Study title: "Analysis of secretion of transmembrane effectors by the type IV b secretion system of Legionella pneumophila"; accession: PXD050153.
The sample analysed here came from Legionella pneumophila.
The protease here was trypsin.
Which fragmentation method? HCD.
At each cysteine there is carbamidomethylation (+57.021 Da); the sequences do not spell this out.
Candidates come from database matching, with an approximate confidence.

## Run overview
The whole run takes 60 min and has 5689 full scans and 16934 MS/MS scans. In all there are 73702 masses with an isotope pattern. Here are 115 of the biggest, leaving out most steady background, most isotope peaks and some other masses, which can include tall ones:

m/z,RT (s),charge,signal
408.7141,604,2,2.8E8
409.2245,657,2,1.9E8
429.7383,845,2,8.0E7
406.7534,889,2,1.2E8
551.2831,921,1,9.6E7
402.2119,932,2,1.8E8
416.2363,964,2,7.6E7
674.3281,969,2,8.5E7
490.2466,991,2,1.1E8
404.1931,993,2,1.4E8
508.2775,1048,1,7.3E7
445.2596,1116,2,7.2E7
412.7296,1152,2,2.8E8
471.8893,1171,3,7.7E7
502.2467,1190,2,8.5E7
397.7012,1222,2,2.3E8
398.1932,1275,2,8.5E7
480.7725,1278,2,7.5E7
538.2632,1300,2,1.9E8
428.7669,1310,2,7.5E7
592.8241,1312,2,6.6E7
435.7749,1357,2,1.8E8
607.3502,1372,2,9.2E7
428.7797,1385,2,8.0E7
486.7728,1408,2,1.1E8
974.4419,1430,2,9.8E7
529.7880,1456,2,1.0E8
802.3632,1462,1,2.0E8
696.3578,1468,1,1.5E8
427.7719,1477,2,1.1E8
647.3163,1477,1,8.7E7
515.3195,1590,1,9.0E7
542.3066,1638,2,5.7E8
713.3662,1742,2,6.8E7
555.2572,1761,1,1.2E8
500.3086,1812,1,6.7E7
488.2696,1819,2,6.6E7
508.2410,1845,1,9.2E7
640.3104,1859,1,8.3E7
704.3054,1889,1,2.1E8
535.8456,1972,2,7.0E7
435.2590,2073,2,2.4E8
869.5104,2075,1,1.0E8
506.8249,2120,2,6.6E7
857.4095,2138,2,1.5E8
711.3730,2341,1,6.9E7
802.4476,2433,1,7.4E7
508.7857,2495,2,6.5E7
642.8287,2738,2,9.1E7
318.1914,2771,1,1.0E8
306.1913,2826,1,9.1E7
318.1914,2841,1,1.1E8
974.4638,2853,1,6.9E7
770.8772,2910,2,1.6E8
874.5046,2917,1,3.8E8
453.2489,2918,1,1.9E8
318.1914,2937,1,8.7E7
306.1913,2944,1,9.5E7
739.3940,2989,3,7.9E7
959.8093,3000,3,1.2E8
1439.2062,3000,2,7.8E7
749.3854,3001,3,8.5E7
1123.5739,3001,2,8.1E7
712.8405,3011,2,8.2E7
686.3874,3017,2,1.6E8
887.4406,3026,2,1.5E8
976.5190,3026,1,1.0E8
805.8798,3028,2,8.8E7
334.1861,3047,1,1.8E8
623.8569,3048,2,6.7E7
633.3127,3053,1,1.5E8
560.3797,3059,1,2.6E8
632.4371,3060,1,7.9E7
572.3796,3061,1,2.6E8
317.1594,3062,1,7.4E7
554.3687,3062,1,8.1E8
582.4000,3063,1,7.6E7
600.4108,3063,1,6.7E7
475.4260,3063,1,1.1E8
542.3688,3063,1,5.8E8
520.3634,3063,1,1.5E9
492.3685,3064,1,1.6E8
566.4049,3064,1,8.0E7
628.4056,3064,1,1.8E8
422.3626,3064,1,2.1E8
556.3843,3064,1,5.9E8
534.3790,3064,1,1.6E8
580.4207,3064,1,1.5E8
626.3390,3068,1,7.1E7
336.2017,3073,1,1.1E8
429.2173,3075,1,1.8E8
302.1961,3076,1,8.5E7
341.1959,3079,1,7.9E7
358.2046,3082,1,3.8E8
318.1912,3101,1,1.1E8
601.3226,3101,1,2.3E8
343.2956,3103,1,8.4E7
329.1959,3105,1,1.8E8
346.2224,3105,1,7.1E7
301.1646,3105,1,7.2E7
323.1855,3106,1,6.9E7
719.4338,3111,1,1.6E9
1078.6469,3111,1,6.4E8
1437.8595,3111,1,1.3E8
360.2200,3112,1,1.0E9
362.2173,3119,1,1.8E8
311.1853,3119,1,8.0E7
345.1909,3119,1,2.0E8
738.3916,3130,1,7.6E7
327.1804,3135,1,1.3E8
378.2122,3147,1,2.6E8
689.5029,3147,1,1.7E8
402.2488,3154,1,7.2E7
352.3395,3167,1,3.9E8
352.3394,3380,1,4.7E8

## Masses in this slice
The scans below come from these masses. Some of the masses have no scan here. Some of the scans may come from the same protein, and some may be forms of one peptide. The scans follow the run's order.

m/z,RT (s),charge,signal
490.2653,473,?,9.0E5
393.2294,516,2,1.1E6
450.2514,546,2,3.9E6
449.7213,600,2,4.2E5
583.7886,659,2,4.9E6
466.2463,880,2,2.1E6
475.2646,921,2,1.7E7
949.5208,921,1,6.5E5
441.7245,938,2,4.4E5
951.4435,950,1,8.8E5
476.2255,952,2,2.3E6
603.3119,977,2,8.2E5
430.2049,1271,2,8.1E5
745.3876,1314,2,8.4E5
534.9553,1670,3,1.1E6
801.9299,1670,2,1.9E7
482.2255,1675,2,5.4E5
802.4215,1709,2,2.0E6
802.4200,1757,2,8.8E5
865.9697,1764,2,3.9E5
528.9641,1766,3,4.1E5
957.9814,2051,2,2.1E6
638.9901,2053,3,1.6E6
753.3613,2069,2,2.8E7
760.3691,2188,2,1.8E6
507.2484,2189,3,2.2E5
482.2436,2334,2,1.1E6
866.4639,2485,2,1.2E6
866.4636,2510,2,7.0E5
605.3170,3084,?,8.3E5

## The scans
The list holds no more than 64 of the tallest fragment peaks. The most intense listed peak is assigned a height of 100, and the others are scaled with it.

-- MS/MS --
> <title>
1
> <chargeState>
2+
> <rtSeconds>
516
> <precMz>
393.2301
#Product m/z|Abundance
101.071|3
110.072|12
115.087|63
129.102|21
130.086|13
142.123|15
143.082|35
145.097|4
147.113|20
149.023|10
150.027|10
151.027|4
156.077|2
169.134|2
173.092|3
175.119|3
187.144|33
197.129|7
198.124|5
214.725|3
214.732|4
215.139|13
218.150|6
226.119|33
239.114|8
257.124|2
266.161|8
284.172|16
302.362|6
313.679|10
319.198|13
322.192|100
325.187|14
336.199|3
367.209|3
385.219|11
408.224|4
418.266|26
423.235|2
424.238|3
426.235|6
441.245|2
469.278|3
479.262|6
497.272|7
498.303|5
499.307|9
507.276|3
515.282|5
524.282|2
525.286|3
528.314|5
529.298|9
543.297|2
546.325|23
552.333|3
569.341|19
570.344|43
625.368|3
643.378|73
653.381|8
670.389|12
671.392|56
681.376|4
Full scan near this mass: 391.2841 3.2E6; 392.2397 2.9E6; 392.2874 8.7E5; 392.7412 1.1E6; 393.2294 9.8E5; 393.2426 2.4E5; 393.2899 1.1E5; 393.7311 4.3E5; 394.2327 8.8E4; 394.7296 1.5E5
Best hit: AAPQVTAK (99%)
Explained peaks: y1 147.113, y2 218.150, y3 319.198, y4 418.266, y5 546.325, y6 643.378, y6 2+ 322.192, b2 143.082, y1-H2O 129.102, y1-NH3 130.086, y5-H2O 528.314, y5-NH3 529.298, y6-H2O 625.368, y6-NH3 2+ 313.679, a2 115.087, internal TA-CO 145.097, internal TA 173.092, internal PQ-CO 198.124, internal PQ 226.119, internal PQV 325.187, internal PQVT 426.235, internal PQVTA 497.272, immonium Q 101.071

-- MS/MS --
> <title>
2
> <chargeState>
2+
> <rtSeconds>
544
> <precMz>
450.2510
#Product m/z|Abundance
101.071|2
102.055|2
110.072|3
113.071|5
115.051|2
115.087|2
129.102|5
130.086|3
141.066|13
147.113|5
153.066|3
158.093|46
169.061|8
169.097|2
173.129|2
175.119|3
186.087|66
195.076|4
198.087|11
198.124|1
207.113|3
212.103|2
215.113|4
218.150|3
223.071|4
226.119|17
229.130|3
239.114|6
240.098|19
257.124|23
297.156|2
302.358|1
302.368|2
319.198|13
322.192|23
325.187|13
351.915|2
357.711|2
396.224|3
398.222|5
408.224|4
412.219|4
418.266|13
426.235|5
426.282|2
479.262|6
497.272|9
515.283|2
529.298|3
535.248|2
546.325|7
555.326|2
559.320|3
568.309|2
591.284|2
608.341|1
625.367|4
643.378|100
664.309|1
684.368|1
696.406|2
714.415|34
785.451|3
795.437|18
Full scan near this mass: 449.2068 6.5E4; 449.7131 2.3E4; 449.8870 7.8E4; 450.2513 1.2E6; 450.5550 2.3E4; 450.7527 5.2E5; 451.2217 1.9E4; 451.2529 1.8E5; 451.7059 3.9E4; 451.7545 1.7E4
Compared with scan 1, the neutral mass is about 114.04 Da heavier. Shared peaks include scan 1's y1, y2, y3, y4, y5, y6 and y6 2+. Shifted by that mass: that scan's b2 to 257.124 (b3 here).
Best hit: NAAPQVTAK (99%)
Explained peaks: y1 147.113, y2 218.150, y3 319.198, y4 418.266, y5 546.325, y6 643.378, y6 2+ 322.192, y7 714.415, y7 2+ 357.711, y8 785.451, b2 186.087, b3 257.124, y1-H2O 129.102, y1-NH3 130.086, y5-NH3 529.298, y6-H2O 625.367, y7-H2O 696.406, b2-NH3 169.061, b3-H2O 239.114, b3-NH3 240.098, a2 158.093, a3 229.130, internal AP 169.097, internal PQ-CO 198.124, internal PQ 226.119, internal APQ 297.156, internal PQV 325.187, internal APQV 396.224, internal PQVT 426.235, internal PQVTA 497.272, immonium Q 101.071

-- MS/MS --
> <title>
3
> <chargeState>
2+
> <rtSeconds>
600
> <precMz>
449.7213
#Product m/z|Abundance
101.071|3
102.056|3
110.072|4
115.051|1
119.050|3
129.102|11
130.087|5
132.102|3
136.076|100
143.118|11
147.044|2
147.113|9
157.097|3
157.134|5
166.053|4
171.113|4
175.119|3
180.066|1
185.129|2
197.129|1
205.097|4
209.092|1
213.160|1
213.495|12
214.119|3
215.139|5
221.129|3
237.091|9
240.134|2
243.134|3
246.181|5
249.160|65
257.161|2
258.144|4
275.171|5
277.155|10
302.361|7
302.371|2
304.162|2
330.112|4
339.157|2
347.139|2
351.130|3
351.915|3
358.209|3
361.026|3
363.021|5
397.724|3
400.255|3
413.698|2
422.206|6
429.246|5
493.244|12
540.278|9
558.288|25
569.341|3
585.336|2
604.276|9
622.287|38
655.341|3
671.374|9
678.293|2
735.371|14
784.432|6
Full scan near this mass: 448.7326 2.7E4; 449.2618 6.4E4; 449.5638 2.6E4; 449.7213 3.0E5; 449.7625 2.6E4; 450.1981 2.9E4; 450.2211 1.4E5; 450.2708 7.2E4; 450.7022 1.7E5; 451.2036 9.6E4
Best hit: YLEAM[+15.9949]QK (99%)
Explained peaks: y1 147.113, y2 275.171, y3 422.206, y4 493.244, y5 622.287, y6 735.371, b2 277.155, y1-H2O 129.102, y1-NH3 130.087, y2-H2O 257.161, y2-NH3 258.144, y3-CH4SO 358.209, y4-CH4SO 429.246, y5-CH4SO 558.288, y5-H2O 604.276, y6-CH4SO 671.374, a2 249.160, internal LE-CO 215.139, internal LE 243.134, internal AM[+15.9949]Q 347.139, immonium Q 101.071, immonium E 102.056, immonium Y 136.076

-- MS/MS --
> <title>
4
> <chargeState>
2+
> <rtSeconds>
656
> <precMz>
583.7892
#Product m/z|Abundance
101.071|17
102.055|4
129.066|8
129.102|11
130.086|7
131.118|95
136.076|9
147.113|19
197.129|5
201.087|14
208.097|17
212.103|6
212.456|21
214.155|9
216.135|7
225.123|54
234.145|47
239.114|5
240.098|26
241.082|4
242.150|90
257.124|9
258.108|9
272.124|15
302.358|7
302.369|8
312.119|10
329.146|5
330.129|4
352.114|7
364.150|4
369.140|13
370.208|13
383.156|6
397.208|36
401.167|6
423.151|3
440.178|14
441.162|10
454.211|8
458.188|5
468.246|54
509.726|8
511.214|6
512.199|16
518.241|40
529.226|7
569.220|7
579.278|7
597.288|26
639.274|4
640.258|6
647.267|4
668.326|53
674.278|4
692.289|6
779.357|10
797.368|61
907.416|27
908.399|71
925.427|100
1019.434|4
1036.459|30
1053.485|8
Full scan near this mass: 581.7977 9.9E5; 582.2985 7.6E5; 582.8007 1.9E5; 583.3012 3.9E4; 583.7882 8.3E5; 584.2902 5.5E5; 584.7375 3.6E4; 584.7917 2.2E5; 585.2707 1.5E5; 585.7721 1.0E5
Best hit: IQQEAEAYSK (99%)
Explained peaks: y1 147.113, y2 234.145, y3 397.208, y4 468.246, y5 597.288, y6 668.326, y7 797.368, y8 925.427, y9 1053.485, b2 242.150, b3 370.208, y1-H2O 129.102, y1-NH3 130.086, y2-H2O 216.135, y5-H2O 579.278, y7-H2O 779.357, y8-H2O 907.416, y8-NH3 908.399, y8-H2O 2+ 454.211, y9-NH3 1036.459, y9-H2O 2+ 518.241, b2-NH3 225.123, a2 214.155, internal EA 201.087, internal QE-H2O 240.098, internal QQ 257.124, internal QE 258.108, internal AEA 272.124, internal EAE-H2O 312.119, internal QEA 329.146, internal EAE 330.129, internal EAY 364.150, internal EAEA 401.167, internal QEAE 458.188, immonium Q 101.071, immonium E 102.055, immonium Y 136.076

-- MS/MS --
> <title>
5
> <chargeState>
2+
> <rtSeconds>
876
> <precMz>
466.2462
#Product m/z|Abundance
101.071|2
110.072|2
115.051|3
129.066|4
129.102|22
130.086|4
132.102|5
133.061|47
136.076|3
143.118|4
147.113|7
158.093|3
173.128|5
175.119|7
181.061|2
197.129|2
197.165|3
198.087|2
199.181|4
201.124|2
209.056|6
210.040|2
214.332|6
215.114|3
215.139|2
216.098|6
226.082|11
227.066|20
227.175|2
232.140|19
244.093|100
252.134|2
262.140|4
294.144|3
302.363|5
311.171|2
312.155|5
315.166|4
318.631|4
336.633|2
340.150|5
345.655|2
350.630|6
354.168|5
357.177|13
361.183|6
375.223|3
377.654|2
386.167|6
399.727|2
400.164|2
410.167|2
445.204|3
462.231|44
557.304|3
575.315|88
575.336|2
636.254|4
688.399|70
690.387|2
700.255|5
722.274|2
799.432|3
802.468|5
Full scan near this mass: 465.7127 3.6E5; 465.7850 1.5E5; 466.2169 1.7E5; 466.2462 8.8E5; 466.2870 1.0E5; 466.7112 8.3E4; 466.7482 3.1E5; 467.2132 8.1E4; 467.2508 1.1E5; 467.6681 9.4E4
Best hit: DQIITEGR (99%)
Explained peaks: y1 175.119, y2 232.140, y3 361.183, y4 462.231, y5 575.315, y6 688.399, b2 244.093, b3 357.177, y1-NH3 158.093, y2-NH3 215.114, y4-NH3 445.204, y5-H2O 557.304, y7-NH3 799.432, y7-H2O 2+ 399.727, b2-H2O 226.082, b2-NH3 227.066, b3-NH3 340.150, a2 216.098, internal IT-H2O 197.129, internal II-CO 199.181, internal IT 215.139, internal II 227.175, immonium Q 101.071

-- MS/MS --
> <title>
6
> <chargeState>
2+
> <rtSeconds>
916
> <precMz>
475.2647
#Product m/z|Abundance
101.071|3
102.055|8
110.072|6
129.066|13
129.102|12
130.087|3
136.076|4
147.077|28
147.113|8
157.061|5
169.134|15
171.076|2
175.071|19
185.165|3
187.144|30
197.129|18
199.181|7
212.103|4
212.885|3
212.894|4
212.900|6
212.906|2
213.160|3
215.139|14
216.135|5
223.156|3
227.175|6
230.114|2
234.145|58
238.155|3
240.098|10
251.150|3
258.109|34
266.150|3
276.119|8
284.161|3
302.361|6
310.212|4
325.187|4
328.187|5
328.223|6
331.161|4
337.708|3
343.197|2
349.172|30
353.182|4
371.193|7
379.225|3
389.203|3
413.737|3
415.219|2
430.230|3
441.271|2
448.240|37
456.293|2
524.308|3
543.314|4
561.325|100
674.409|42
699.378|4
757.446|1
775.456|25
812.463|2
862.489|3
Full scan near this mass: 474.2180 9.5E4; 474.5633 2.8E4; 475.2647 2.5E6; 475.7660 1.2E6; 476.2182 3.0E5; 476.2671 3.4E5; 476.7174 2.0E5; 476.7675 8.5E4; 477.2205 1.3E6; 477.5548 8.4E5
Best hit: SSTIIVDSK (99%)
Explained peaks: y1 147.113, y2 234.145, y3 349.172, y4 448.240, y5 561.325, y6 674.409, y6 2+ 337.708, y7 775.456, y8 862.489, b2 175.071, b3 276.119, b4 389.203, y1-H2O 129.102, y1-NH3 130.087, y2-H2O 216.135, y3-H2O 331.161, y4-H2O 430.230, y5-H2O 543.314, y7-H2O 757.446, y7-H2O 2+ 379.225, b2-H2O 157.061, b3-H2O 258.109, b4-H2O 371.193, a2 147.077, internal IV-CO 185.165, internal TI-CO 187.144, internal TI-H2O 197.129, internal II-CO 199.181, internal IV 213.160, internal TI 215.139, internal II 227.175, internal TII-H2O 310.212, internal IVD 328.187, internal TII 328.223, internal IVDS 415.219, internal IIVD 441.271

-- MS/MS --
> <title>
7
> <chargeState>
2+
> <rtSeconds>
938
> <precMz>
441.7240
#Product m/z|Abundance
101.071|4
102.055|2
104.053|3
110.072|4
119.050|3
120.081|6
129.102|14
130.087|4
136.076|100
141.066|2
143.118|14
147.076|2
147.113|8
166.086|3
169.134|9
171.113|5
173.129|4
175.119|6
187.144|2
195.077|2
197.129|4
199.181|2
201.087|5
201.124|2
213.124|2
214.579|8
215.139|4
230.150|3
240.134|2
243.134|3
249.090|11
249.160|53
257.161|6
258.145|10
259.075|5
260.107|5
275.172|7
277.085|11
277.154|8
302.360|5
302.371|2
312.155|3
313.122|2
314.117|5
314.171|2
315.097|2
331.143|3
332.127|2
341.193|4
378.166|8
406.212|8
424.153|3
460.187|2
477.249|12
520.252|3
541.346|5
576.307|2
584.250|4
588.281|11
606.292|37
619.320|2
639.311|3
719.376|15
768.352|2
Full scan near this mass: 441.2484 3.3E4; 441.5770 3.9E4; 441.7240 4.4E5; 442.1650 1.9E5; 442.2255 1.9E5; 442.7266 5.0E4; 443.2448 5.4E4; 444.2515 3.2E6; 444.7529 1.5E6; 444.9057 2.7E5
Compared with scan 3, this peptide measures about 15.99 Da lighter. Shared peaks include that scan's b2, y1 and y2. Shifted by that mass: that scan's y3 to 406.212, y4 to 477.249, y5 to 606.292, y6 to 719.376.
Best hit: YLEAMQK (99%)
Explained peaks: y1 147.113, y2 275.172, y3 406.212, y4 477.249, y5 606.292, y6 719.376, b2 277.154, y1-H2O 129.102, y1-NH3 130.087, y2-H2O 257.161, y2-NH3 258.145, y5-H2O 588.281, a2 249.160, internal EA 201.087, internal LE-CO 215.139, internal LE 243.134, internal MQ 260.107, internal EAM-H2O 314.117, internal LEA 314.171, internal AMQ 331.143, internal EAM 332.127, internal EAMQ 460.187, immonium Q 101.071, immonium E 102.055, immonium M 104.053, immonium Y 136.076

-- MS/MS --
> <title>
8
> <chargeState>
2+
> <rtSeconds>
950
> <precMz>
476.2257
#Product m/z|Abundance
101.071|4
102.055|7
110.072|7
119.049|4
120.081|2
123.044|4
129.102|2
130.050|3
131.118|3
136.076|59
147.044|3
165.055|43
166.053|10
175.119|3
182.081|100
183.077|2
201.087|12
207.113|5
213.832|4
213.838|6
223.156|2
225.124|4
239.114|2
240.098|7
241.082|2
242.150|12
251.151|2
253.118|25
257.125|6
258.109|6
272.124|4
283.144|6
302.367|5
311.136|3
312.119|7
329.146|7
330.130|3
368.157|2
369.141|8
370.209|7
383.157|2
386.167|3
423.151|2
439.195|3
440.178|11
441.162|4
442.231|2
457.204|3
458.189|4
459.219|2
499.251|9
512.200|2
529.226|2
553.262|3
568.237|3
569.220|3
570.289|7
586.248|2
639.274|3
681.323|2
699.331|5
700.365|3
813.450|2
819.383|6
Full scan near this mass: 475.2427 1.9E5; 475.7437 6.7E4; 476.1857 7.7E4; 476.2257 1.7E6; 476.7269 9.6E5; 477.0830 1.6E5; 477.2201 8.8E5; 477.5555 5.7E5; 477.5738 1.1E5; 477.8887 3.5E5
Relative to scan 4, the neutral mass is about 215.13 Da lighter. Shared peaks include scan 4's b2 and b3. Shifted by that mass: scan 4's y3 to 182.081 (y1 here), y4 to 253.118 (y2 here).
Best hit: IQQEAEAY (99%)
Explained peaks: y1 182.081, y2 253.118, b2 242.150, b3 370.209, b4 499.251, b5 570.289, b6 699.331, b2-NH3 225.124, b5-NH3 553.262, b6-H2O 681.323, internal EA-H2O 183.077, internal EA 201.087, internal QE-H2O 240.098, internal QQ 257.125, internal QE 258.109, internal AEA 272.124, internal QEA-H2O 311.136, internal EAE-H2O 312.119, internal QEA 329.146, internal EAE 330.130, internal QQE-H2O 368.157, internal QQE 386.167, internal QQEA 457.204, internal QEAE 458.189, immonium Q 101.071, immonium E 102.055, immonium Y 136.076

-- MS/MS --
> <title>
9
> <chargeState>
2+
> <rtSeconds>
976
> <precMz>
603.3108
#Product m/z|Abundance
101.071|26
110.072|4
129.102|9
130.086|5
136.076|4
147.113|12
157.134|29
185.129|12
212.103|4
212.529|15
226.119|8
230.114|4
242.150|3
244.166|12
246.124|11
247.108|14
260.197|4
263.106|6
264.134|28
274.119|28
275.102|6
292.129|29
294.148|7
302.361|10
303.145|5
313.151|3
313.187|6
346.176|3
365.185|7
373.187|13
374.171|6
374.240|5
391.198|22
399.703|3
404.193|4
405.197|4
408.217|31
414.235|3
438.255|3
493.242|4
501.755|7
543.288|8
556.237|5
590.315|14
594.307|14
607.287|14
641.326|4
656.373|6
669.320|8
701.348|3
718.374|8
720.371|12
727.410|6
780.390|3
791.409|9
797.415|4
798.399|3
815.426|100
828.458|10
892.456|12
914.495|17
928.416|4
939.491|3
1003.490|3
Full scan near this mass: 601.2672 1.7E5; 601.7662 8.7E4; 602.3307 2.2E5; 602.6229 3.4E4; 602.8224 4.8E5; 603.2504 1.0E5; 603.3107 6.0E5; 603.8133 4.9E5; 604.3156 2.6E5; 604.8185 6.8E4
Best hit: QYVPQSENLK (99%)
Explained peaks: y1 147.113, y2 260.197, y3 374.240, y5 590.315, y6 718.374, y7 815.426, y7 2+ 408.217, y8 914.495, b2 292.129, b3 391.198, y1-H2O 129.102, y1-NH3 130.086, y6-NH3 701.348, y7-H2O 797.415, y7-NH3 798.399, y7-NH3 2+ 399.703, b2-H2O 274.119, b2-NH3 275.102, b3-H2O 373.187, b3-NH3 374.171, b8-H2O 928.416, a1 101.071, a2 264.134, precursor-H2O 2+ 594.307, internal PQ 226.119, internal PQS 313.151, internal PQSEN 556.237, internal PQSENL 669.320, immonium Y 136.076

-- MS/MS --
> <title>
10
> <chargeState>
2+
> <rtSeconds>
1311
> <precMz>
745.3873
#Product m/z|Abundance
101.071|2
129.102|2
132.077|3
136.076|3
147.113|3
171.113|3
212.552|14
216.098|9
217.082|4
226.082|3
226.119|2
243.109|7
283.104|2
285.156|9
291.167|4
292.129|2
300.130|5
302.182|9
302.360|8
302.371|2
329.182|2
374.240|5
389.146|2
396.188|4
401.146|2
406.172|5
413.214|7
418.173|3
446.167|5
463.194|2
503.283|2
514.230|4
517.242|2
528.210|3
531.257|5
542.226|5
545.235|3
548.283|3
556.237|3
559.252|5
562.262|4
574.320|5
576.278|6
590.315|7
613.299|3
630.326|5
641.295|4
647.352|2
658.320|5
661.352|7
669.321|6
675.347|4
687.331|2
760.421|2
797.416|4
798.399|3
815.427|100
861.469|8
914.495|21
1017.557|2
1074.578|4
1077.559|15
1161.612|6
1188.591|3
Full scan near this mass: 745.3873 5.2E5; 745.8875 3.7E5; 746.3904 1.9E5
Against scan 9, this peptide measures about 284.15 Da heavier. Recurring here: scan 9's y1, y3, y5, y7 and y8. Moved by the same mass: that scan's b2 to 576.278 (b5 here), b3 to 675.347 (b6 here).
Best hit: LGNQYVPQSENLK (99%)
Explained peaks: y1 147.113, y3 374.240, y4 503.283, y5 590.315, y7 815.427, y8 914.495, y9 1077.559, b2 171.113, b3 285.156, b4 413.214, b5 576.278, b6 675.347, y1-H2O 129.102, y7-H2O 797.416, y7-NH3 798.399, y10-NH3 1188.591, b4-NH3 396.188, b5-NH3 559.252, b6-NH3 658.320, a5 548.283, a6 647.352, internal QS 216.098, internal SE 217.082, internal PQ 226.119, internal NQ 243.109, internal QY 292.129, internal GNQ 300.130, internal NQY 406.172, internal GNQY 463.194, internal PQSEN 556.237, internal PQSENL 669.321, immonium Q 101.071, immonium Y 136.076

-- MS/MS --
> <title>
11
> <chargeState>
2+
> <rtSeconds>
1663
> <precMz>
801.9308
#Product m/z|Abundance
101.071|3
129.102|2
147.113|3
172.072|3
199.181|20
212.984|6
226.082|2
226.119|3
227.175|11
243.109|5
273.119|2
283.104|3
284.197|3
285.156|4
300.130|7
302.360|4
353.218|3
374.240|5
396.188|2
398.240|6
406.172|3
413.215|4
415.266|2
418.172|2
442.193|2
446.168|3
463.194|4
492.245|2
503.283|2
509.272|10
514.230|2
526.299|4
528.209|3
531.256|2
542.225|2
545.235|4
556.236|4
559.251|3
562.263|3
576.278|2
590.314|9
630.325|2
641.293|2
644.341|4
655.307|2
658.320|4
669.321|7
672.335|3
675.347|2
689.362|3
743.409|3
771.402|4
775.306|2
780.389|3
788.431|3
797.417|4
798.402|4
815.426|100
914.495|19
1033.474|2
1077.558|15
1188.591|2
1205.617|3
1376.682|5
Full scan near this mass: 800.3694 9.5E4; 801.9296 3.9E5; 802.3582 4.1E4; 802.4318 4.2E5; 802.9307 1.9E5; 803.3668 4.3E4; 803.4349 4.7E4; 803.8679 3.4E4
Against scan 10, the neutral mass is about 113.09 Da heavier. The peaks in common include scan 10's y1, y3, y4, y5, y7, y8 and y9. Shifted by that mass: scan 10's b2 to 284.197 (b3 here), b3 to 398.240 (b4 here), b4 to 526.299 (b5 here), b5 to 689.362 (b6 here), b6 to 788.431 (b7 here).
Best hit: LLGNQYVPQSENLK (99%)
Explained peaks: y1 147.113, y3 374.240, y4 503.283, y5 590.314, y7 815.426, y8 914.495, y9 1077.558, y10 1205.617, y12 1376.682, b2 227.175, b3 284.197, b4 398.240, b5 526.299, b6 689.362, b7 788.431, y1-H2O 129.102, y7-H2O 797.417, y7-NH3 798.402, y10-NH3 1188.591, b5-NH3 509.272, b6-NH3 672.335, b7-NH3 771.402, a2 199.181, internal GN 172.072, internal PQ 226.119, internal NQ 243.109, internal LGN 285.156, internal GNQ 300.130, internal NQY 406.172, internal LGNQ 413.215, internal PQSE 442.193, internal GNQY 463.194, internal PQSEN 556.236, internal PQSENL 669.321, immonium Q 101.071

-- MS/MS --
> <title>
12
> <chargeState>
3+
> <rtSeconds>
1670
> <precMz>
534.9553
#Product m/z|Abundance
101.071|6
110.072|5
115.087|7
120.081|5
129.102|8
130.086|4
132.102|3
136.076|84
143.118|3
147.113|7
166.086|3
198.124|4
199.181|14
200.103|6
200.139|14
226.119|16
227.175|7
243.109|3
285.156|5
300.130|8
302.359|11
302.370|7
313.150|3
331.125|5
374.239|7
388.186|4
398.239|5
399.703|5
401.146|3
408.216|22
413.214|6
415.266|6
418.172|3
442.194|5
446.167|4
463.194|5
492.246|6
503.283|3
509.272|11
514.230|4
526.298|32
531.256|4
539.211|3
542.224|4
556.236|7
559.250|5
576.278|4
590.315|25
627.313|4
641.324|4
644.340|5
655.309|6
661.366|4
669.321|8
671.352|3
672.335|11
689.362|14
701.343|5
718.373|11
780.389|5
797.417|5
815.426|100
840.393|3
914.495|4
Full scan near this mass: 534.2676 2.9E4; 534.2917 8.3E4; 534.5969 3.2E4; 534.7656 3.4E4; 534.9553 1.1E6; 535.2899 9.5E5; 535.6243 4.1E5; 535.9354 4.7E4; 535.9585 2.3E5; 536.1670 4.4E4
The same neutral mass as scan 11, in a different charge state and at about the same time. Recurring here: scan 11's b5, b6, y1, y3, y4, y5, y7 and y8.
Best hit: LLGNQYVPQSENLK (99%)
Explained peaks: y1 147.113, y3 374.239, y4 503.283, y5 590.315, y6 718.373, y7 815.426, y7 2+ 408.216, y8 914.495, b2 227.175, b4 398.239, b5 526.298, b6 689.362, y1-H2O 129.102, y1-NH3 130.086, y6-NH3 701.343, y7-H2O 797.417, y7-NH3 2+ 399.703, b5-NH3 509.272, b6-H2O 671.352, b6-NH3 672.335, a2 199.181, a6 661.366, internal PQ-CO 198.124, internal PQ 226.119, internal NQ 243.109, internal LGN 285.156, internal GNQ 300.130, internal PQS 313.150, internal SEN 331.125, internal LGNQ 413.214, internal PQSE 442.194, internal GNQY 463.194, internal PQSEN 556.236, internal PQSENL 669.321, immonium Q 101.071, immonium Y 136.076

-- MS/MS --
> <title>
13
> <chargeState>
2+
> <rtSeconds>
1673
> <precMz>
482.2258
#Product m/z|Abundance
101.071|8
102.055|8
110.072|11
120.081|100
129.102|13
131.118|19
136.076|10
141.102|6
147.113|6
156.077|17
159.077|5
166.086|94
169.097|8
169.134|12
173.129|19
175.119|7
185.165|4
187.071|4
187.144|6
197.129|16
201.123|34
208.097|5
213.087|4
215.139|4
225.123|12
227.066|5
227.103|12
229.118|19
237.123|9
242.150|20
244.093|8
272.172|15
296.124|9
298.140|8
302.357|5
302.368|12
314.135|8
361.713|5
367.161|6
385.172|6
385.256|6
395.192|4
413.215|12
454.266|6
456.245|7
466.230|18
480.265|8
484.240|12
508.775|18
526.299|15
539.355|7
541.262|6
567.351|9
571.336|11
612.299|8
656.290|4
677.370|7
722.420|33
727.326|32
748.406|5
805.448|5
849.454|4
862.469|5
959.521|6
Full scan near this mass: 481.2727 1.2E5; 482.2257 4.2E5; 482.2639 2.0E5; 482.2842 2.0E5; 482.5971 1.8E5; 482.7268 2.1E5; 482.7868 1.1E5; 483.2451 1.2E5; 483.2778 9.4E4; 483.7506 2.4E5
Best hit: APESVQDAF (99%)
Explained peaks: y1 166.086, y2 237.123, b2 169.097, b3 298.140, b4 385.172, b5 484.240, b6 612.299, b7 727.326, b4-H2O 367.161, b5-H2O 466.230, a2 141.102, a5 456.245, internal PES-H2O 296.124, internal PES 314.135, internal PESVQ 541.262, internal PESVQD 656.290, immonium Q 101.071, immonium E 102.055, immonium F 120.081

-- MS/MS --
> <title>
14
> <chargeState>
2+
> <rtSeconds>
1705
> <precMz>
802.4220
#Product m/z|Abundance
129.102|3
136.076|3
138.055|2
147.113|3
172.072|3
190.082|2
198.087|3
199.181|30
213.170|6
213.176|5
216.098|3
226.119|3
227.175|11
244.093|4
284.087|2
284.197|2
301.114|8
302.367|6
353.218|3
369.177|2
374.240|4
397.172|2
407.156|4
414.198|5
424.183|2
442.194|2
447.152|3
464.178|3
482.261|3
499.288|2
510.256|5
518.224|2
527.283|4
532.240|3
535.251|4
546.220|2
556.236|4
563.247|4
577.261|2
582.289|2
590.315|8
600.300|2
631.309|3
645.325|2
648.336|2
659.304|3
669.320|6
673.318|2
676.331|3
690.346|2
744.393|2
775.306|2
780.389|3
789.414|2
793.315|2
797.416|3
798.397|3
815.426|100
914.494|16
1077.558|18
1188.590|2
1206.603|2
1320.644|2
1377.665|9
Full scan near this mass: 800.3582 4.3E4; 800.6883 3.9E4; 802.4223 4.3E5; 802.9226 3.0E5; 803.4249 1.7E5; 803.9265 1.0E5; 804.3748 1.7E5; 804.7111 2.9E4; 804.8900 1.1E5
Against scan 11, the neutral mass is about 0.98 Da heavier. The peaks in common include that scan's b2, b3, y1, y3, y5, y7, y8 and y9. Shifted by that mass: scan 11's b5 to 527.283, b6 to 690.346, b7 to 789.414, y10 to 1206.603, y12 to 1377.665.
Best hit: LLGNQ[+0.9840]YVPQSENLK (95%)
Explained peaks: y1 147.113, y3 374.240, y5 590.315, y7 815.426, y8 914.494, y9 1077.558, y10 1206.603, y11 1320.644, y12 1377.665, b2 227.175, b3 284.197, b5 527.283, b6 690.346, b7 789.414, y1-H2O 129.102, y7-H2O 797.416, y7-NH3 798.397, y10-H2O 1188.590, b5-NH3 510.256, b6-NH3 673.318, a2 199.181, a5 499.288, internal GN 172.072, internal QS-H2O 198.087, internal QS 216.098, internal PQ 226.119, internal NQ[+0.9840] 244.093, internal GNQ[+0.9840] 301.114, internal NQ[+0.9840]Y 407.156, internal LGNQ[+0.9840] 414.198, internal PQSE 442.194, internal GNQ[+0.9840]Y 464.178, internal PQSEN 556.236, internal PQSENL 669.320, immonium Y 136.076

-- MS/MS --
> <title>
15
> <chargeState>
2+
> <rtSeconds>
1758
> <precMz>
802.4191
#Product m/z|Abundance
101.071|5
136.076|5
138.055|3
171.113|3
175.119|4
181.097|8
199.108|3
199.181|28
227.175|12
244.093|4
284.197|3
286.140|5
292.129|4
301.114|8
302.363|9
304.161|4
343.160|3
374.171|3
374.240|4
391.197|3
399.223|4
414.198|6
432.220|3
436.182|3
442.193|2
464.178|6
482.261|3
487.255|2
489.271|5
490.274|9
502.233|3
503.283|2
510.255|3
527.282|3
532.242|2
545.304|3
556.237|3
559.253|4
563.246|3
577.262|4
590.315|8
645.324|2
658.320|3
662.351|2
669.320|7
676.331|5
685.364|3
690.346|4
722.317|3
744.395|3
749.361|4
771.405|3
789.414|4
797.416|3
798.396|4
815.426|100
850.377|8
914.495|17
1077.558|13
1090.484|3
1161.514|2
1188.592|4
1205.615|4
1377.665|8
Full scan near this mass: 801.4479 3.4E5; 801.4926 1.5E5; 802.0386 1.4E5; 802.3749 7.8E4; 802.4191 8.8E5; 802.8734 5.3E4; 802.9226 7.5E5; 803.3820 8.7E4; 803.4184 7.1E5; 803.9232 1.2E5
Same precursor as scan 14. A modification may sit on another residue here, which would move the fragments between the two sites. The peaks in common include scan 14's b6, b7, y3, y5, y7, y8, y9 and y12.
Best hit: LLGN[+0.9840]QYVPQSENLK (98%)
Explained peaks: y3 374.240, y4 503.283, y5 590.315, y7 815.426, y8 914.495, y9 1077.558, y10 1205.615, y12 1377.665, b2 227.175, b3 284.197, b4 399.223, b5 527.282, b6 690.346, b7 789.414, y7-H2O 797.416, y7-NH3 798.396, y10-NH3 1188.592, b5-NH3 510.255, b7-H2O 771.405, a2 199.181, a6 662.351, internal LG 171.113, internal N[+0.9840]Q 244.093, internal LGN[+0.9840] 286.140, internal QY 292.129, internal GN[+0.9840]Q 301.114, internal QYV 391.197, internal LGN[+0.9840]Q 414.198, internal PQSE 442.193, internal GN[+0.9840]QY 464.178, internal PQSEN 556.237, internal PQSENL 669.320, immonium Q 101.071, immonium Y 136.076

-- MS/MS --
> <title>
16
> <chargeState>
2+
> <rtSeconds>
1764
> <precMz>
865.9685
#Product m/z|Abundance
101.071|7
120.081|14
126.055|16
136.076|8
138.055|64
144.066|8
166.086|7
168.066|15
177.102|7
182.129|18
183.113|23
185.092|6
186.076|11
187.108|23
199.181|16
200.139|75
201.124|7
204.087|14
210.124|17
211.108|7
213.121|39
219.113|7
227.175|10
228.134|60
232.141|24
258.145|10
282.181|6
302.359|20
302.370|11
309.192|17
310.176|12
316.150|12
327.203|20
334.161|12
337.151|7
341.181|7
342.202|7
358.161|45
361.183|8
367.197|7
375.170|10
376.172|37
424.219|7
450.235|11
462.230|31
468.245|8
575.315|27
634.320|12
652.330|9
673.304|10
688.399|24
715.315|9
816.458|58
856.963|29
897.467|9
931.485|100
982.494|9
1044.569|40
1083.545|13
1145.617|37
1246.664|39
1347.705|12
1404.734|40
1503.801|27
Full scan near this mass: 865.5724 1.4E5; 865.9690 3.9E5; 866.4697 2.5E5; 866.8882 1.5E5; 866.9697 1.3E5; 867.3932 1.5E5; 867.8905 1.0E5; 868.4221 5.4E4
Against scan 5, the neutral mass is about 799.44 Da heavier. Shared peaks include that scan's y2, y3, y4, y5 and y6.
Best hit: QVVGTTTLDQIITEGR (99%)
Explained peaks: y2 232.141, y3 361.183, y4 462.230, y5 575.315, y6 688.399, y7 816.458, y8 931.485, y9 1044.569, y10 1145.617, y11 1246.664, y12 1347.705, y13 1404.734, y14 1503.801, b2 228.134, b3 327.203, b2-H2O 210.124, b2-NH3 211.108, b3-H2O 309.192, b3-NH3 310.176, b4-NH3 367.197, b5-NH3 468.245, b9-H2O 897.467, a1 101.071, a2 200.139, precursor-H2O 2+ 856.963, internal II-CO 199.181, internal II 227.175, internal VGT 258.145

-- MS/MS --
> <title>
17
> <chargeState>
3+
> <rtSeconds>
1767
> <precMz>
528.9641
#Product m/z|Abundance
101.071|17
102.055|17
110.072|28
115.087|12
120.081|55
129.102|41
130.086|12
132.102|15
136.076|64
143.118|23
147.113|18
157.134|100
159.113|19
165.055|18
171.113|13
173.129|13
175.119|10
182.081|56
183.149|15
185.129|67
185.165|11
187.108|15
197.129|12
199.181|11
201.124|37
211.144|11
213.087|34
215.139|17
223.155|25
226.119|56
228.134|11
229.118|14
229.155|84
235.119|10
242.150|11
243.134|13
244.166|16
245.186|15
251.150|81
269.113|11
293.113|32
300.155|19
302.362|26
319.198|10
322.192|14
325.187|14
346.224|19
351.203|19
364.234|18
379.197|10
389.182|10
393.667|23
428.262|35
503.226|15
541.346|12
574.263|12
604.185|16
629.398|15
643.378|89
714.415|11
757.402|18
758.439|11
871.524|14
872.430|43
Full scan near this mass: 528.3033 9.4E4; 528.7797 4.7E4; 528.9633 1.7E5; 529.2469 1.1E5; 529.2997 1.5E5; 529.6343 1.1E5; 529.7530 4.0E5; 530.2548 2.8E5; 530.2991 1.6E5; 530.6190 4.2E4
Against scan 2, the neutral mass is about 685.38 Da heavier. Shared peaks include scan 2's y1, y3, y6, y6 2+ and y7.
Best hit: ALLPQYNAAPQVTAK (85%) or other (15%)
Explained peaks: y1 147.113, y3 319.198, y6 643.378, y6 2+ 322.192, y7 714.415, b2 185.129, y1-H2O 129.102, y1-NH3 130.086, y2-NH3 201.124, a2 157.134, internal PQV 325.187, internal PQY 389.182, internal PQYN 503.226, internal PQYNA 574.263, immonium Q 101.071, immonium Y 136.076

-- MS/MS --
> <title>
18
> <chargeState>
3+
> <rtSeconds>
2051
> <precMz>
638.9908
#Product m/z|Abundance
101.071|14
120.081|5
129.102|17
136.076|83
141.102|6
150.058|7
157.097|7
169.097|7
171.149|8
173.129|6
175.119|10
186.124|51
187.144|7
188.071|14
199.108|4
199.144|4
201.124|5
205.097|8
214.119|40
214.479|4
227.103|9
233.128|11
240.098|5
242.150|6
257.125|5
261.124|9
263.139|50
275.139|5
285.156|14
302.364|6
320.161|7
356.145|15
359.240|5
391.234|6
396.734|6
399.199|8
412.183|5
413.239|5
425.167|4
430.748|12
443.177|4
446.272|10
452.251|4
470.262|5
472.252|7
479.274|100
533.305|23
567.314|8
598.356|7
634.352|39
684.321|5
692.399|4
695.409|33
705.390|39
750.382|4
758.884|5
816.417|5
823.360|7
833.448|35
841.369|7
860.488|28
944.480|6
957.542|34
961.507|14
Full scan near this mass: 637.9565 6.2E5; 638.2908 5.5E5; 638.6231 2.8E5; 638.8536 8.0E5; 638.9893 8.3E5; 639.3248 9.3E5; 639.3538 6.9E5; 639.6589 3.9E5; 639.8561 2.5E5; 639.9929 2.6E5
Best hit: NVANPEESLQQATSSALR (99%)
Explained peaks: y1 175.119, y3 359.240, y4 446.272, y5 533.305, y6 634.352, y7 705.390, y8 833.448, y9 961.507, y14 2+ 758.884, b2 214.119, b3 285.156, b4 399.199, b8 841.369, y8-NH3 816.417, y9-NH3 944.480, y9-H2O 2+ 472.252, b8-H2O 823.360, a2 186.124, internal PEE 356.145, internal ANPE 412.183, internal PEES 443.177, internal PEESLQ 684.321, immonium Q 101.071

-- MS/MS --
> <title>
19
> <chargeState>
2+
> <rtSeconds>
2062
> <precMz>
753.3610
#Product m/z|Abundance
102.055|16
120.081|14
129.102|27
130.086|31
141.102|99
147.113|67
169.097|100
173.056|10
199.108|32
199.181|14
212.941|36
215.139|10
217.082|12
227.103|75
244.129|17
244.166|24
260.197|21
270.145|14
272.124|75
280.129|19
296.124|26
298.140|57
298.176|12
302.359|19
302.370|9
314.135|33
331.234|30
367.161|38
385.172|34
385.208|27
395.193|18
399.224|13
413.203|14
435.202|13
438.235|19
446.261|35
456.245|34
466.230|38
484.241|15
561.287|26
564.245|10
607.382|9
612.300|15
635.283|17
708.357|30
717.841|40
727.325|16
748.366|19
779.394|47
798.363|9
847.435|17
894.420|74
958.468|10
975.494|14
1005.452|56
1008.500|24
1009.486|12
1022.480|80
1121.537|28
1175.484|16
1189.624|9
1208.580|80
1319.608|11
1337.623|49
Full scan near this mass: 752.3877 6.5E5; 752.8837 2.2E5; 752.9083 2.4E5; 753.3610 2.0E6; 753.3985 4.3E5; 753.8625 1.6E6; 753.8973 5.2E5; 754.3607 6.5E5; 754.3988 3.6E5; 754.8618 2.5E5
Relative to scan 13, this peptide measures about 542.27 Da heavier. The peaks in common include that scan's b2, b3, b4, b5, b6 and b7. Shifted by that mass: scan 13's y1 to 708.357 (y6 here), y2 to 779.394 (y7 here).
Best hit: APESVQDAFDDAIK (99%)
Explained peaks: y1 147.113, y2 260.197, y3 331.234, y4 446.261, y5 561.287, y6 708.357, y7 779.394, y8 894.420, y9 1022.480, y11 1208.580, y12 1337.623, y13 2+ 717.841, b2 169.097, b3 298.140, b4 385.172, b5 484.241, b6 612.300, b7 727.325, b8 798.363, b11 1175.484, y1-H2O 129.102, y1-NH3 130.086, y9-NH3 1005.452, y12-H2O 1319.608, b3-H2O 280.129, b4-H2O 367.161, b5-H2O 466.230, a2 141.102, a3 270.145, a5 456.245, internal PE-CO 199.108, internal ES 217.082, internal PE 227.103, internal PES-H2O 296.124, internal PES 314.135, internal PESV 413.203, immonium E 102.055, immonium F 120.081
Further peaks fit a co-eluting peptide: DGVILDNGDYVVVK (2+), giving b2 173.056, b3 272.124, b4 385.208, y5 607.382, y9 1008.500

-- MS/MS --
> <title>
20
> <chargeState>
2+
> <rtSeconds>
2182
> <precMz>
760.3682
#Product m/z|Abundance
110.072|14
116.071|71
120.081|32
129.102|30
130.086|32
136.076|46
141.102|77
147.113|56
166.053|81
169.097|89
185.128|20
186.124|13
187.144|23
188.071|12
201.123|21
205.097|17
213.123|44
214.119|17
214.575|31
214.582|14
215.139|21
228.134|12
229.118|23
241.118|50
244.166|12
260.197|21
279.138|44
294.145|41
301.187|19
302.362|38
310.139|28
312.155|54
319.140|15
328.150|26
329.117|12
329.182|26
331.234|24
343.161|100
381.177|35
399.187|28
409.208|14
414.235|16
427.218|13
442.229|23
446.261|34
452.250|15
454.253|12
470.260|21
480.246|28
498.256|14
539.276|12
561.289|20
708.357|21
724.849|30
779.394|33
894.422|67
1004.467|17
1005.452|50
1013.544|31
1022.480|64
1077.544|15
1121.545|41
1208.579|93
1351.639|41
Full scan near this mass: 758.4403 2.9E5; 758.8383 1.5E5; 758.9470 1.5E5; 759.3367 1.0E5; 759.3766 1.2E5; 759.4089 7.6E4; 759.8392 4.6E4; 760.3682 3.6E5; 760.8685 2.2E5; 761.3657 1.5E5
Relative to scan 19, the neutral mass is about 14.01 Da heavier. Shared peaks include that scan's y3, y4, y5, y6, y7, y8, y9 and y11. Shifted by that mass, divided by the ion's charge: that scan's b3 to 312.155, b4 to 399.187, b5 to 498.256, y12 to 1351.639, y13 2+ to 724.849.
Best hit: APE[+14.0157]SVQDAFDDAIK (90%)
Explained peaks: y1 147.113, y2 260.197, y3 331.234, y4 446.261, y5 561.289, y6 708.357, y7 779.394, y8 894.422, y9 1022.480, y10 1121.545, y11 1208.579, y12 1351.639, y13 2+ 724.849, b2 169.097, b3 312.155, b4 399.187, b5 498.256, y1-H2O 129.102, y1-NH3 130.086, y9-H2O 1004.467, y9-NH3 1005.452, b3-H2O 294.145, b4-H2O 381.177, b5-H2O 480.246, a2 141.102, a5 470.260, internal AI 185.128, internal PE[+14.0157]-CO 213.123, internal VQ 228.134, internal PE[+14.0157] 241.118, internal PE[+14.0157]S-H2O 310.139, internal PE[+14.0157]S 328.150, internal VQD 343.161, internal PE[+14.0157]SV 427.218, immonium F 120.081

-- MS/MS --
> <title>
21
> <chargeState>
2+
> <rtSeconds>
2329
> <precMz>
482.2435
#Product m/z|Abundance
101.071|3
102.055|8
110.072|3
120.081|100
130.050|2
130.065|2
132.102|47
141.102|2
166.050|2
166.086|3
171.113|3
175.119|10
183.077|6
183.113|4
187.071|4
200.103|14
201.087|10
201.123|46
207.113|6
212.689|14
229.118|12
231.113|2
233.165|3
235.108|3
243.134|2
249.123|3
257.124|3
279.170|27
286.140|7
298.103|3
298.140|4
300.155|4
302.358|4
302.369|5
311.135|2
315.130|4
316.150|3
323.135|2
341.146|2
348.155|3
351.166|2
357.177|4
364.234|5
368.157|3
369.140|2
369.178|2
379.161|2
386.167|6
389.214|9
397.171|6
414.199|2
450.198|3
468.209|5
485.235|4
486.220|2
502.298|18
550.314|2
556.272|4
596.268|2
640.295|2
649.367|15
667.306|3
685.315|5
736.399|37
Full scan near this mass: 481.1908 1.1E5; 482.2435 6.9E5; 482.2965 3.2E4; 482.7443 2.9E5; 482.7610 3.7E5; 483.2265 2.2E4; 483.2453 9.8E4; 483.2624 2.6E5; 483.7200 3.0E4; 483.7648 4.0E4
Best hit: AQGEVAEFL (99%)
Explained peaks: y1 132.102, y2 279.170, b2 200.103, b3 257.124, b4 386.167, b5 485.235, b6 556.272, b7 685.315, b2-NH3 183.077, b4-H2O 368.157, b4-NH3 369.140, b5-NH3 468.209, b7-H2O 667.306, internal VA 171.113, internal GE 187.071, internal AE 201.087, internal EV-CO 201.123, internal EV 229.118, internal GEV 286.140, internal EVA 300.155, internal QGE 315.130, internal AEF 348.155, internal GEVA 357.177, internal QGEV 414.199, immonium Q 101.071, immonium E 102.055, immonium F 120.081

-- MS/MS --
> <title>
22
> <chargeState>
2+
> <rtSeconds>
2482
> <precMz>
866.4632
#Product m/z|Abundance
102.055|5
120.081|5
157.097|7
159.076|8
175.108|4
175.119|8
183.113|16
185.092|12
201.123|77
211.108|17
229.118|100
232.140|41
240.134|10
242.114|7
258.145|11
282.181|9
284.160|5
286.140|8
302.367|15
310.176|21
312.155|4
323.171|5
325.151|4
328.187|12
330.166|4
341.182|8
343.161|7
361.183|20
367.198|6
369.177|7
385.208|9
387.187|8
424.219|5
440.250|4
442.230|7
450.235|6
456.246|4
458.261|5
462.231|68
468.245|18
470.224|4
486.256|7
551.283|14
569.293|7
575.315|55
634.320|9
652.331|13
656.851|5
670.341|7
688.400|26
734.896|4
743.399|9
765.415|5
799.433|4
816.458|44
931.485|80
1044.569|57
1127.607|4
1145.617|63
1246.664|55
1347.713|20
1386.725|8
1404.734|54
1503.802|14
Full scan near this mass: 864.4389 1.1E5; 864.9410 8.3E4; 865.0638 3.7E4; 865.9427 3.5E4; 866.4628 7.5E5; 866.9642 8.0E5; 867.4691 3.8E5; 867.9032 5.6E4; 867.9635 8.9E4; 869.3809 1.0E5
Against scan 16, this peptide measures about 0.99 Da heavier. Recurring here: that scan's y7, y8, y9, y10, y11, y12, y13 and y14. Moved by the same mass: scan 16's b2 to 229.118, b3 to 328.187.
Best hit: Q[+0.9840]VVGTTTLDQIITEGR (99%)
Explained peaks: y1 175.119, y2 232.140, y3 361.183, y4 462.231, y5 575.315, y6 688.400, y7 816.458, y8 931.485, y9 1044.569, y10 1145.617, y11 1246.664, y12 1347.713, y13 1404.734, y14 1503.802, b2 229.118, b3 328.187, b4 385.208, b5 486.256, y7-NH3 799.433, y10-H2O 1127.607, y13-H2O 1386.725, y14-H2O 2+ 743.399, b2-H2O 211.108, b3-H2O 310.176, b4-H2O 367.198, b5-H2O 468.245, b6-H2O 569.293, b7-H2O 670.341, a1 102.055, a2 201.123, a5 458.261, internal VG 157.097, internal GT 159.076, internal VGT-H2O 240.134, internal VGT 258.145, internal TLD-H2O 312.155, internal TLD 330.166

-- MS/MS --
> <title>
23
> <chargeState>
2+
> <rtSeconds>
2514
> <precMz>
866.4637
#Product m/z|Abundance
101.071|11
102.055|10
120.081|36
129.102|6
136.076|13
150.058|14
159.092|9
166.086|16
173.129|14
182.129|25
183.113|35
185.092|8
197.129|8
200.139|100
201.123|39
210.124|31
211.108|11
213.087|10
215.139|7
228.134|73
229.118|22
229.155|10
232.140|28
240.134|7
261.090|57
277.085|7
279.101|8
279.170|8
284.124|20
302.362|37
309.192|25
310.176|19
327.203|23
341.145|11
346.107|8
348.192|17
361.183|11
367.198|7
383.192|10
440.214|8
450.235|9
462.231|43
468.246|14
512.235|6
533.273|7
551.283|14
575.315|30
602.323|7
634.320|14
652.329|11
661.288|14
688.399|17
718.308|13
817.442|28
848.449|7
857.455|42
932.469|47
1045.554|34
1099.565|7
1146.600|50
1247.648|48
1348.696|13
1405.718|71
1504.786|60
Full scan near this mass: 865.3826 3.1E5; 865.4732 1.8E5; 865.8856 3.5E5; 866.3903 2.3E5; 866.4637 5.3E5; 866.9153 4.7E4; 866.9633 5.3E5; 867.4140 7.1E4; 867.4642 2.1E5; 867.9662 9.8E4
The same precursor as scan 22. A modification may sit on another residue here, which would move the fragments between the two sites. Recurring here: scan 22's y2, y3, y4, y5 and y6.
Best hit: QVVGTTTLDQ[+0.9840]IITEGR (99%)
Explained peaks: y2 232.140, y3 361.183, y4 462.231, y5 575.315, y6 688.399, y7 817.442, y8 932.469, y9 1045.554, y10 1146.600, y11 1247.648, y12 1348.696, y13 1405.718, y14 1504.786, b2 228.134, b3 327.203, b2-H2O 210.124, b2-NH3 211.108, b3-H2O 309.192, b3-NH3 310.176, b4-NH3 367.198, b5-NH3 468.246, a1 101.071, a2 200.139, precursor-H2O 2+ 857.455, internal TL-H2O 197.129, internal LD-CO 201.123, internal TL 215.139, internal LD 229.118, immonium E 102.055

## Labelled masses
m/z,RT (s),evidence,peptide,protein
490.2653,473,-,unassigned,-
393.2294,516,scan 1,AAPQVTAK,hflK
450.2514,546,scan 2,NAAPQVTAK,hflK
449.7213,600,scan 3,YLEAM[+15.9949]QK,hflK
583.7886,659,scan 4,IQQEAEAYSK,hflK
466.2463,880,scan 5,DQIITEGR,hflK
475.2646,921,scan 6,SSTIIVDSK,hflK
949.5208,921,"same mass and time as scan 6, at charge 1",SSTIIVDSK,hflK
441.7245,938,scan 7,YLEAMQK,hflK
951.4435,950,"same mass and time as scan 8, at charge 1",IQQEAEAY,hflK
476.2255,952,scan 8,IQQEAEAY,hflK
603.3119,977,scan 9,QYVPQSENLK,hflK
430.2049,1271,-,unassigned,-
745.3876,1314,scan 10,LGNQYVPQSENLK,hflK
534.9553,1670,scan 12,LLGNQYVPQSENLK,hflK
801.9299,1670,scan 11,LLGNQYVPQSENLK,hflK
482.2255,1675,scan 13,APESVQDAF,hflK
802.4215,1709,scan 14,LLGNQ[+0.9840]YVPQSENLK,hflK
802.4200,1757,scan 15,LLGN[+0.9840]QYVPQSENLK,hflK
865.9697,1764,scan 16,QVVGTTTLDQIITEGR,hflK
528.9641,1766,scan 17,ALLPQYNAAPQVTAK,hflK
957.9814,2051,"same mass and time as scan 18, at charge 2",NVANPEESLQQATSSALR,hflK
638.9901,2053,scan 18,NVANPEESLQQATSSALR,hflK
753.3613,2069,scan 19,APESVQDAFDDAIK,hflK
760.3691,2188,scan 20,APE[+14.0157]SVQDAFDDAIK,hflK
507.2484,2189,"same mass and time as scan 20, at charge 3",APE[+14.0157]SVQDAFDDAIK,hflK
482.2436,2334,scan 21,AQGEVAEFL,hflK
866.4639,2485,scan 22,Q[+0.9840]VVGTTTLDQIITEGR,hflK
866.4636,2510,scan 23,QVVGTTTLDQ[+0.9840]IITEGR,hflK
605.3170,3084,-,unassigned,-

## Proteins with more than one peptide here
- Scans 1, 2, 3, 4, 5, 6, 7, 8, 9, 10, 11, 12, 13, 14, 15, 16, 17, 18, 19, 20, 21, 22 and 23: 16 peptides of Protein HflK (hflK, Q5ZY88). These scans cover residues 153-186, 220-233, 263-272, 278-301, 304-310, 315-323 and 335-348 of its 380 residues.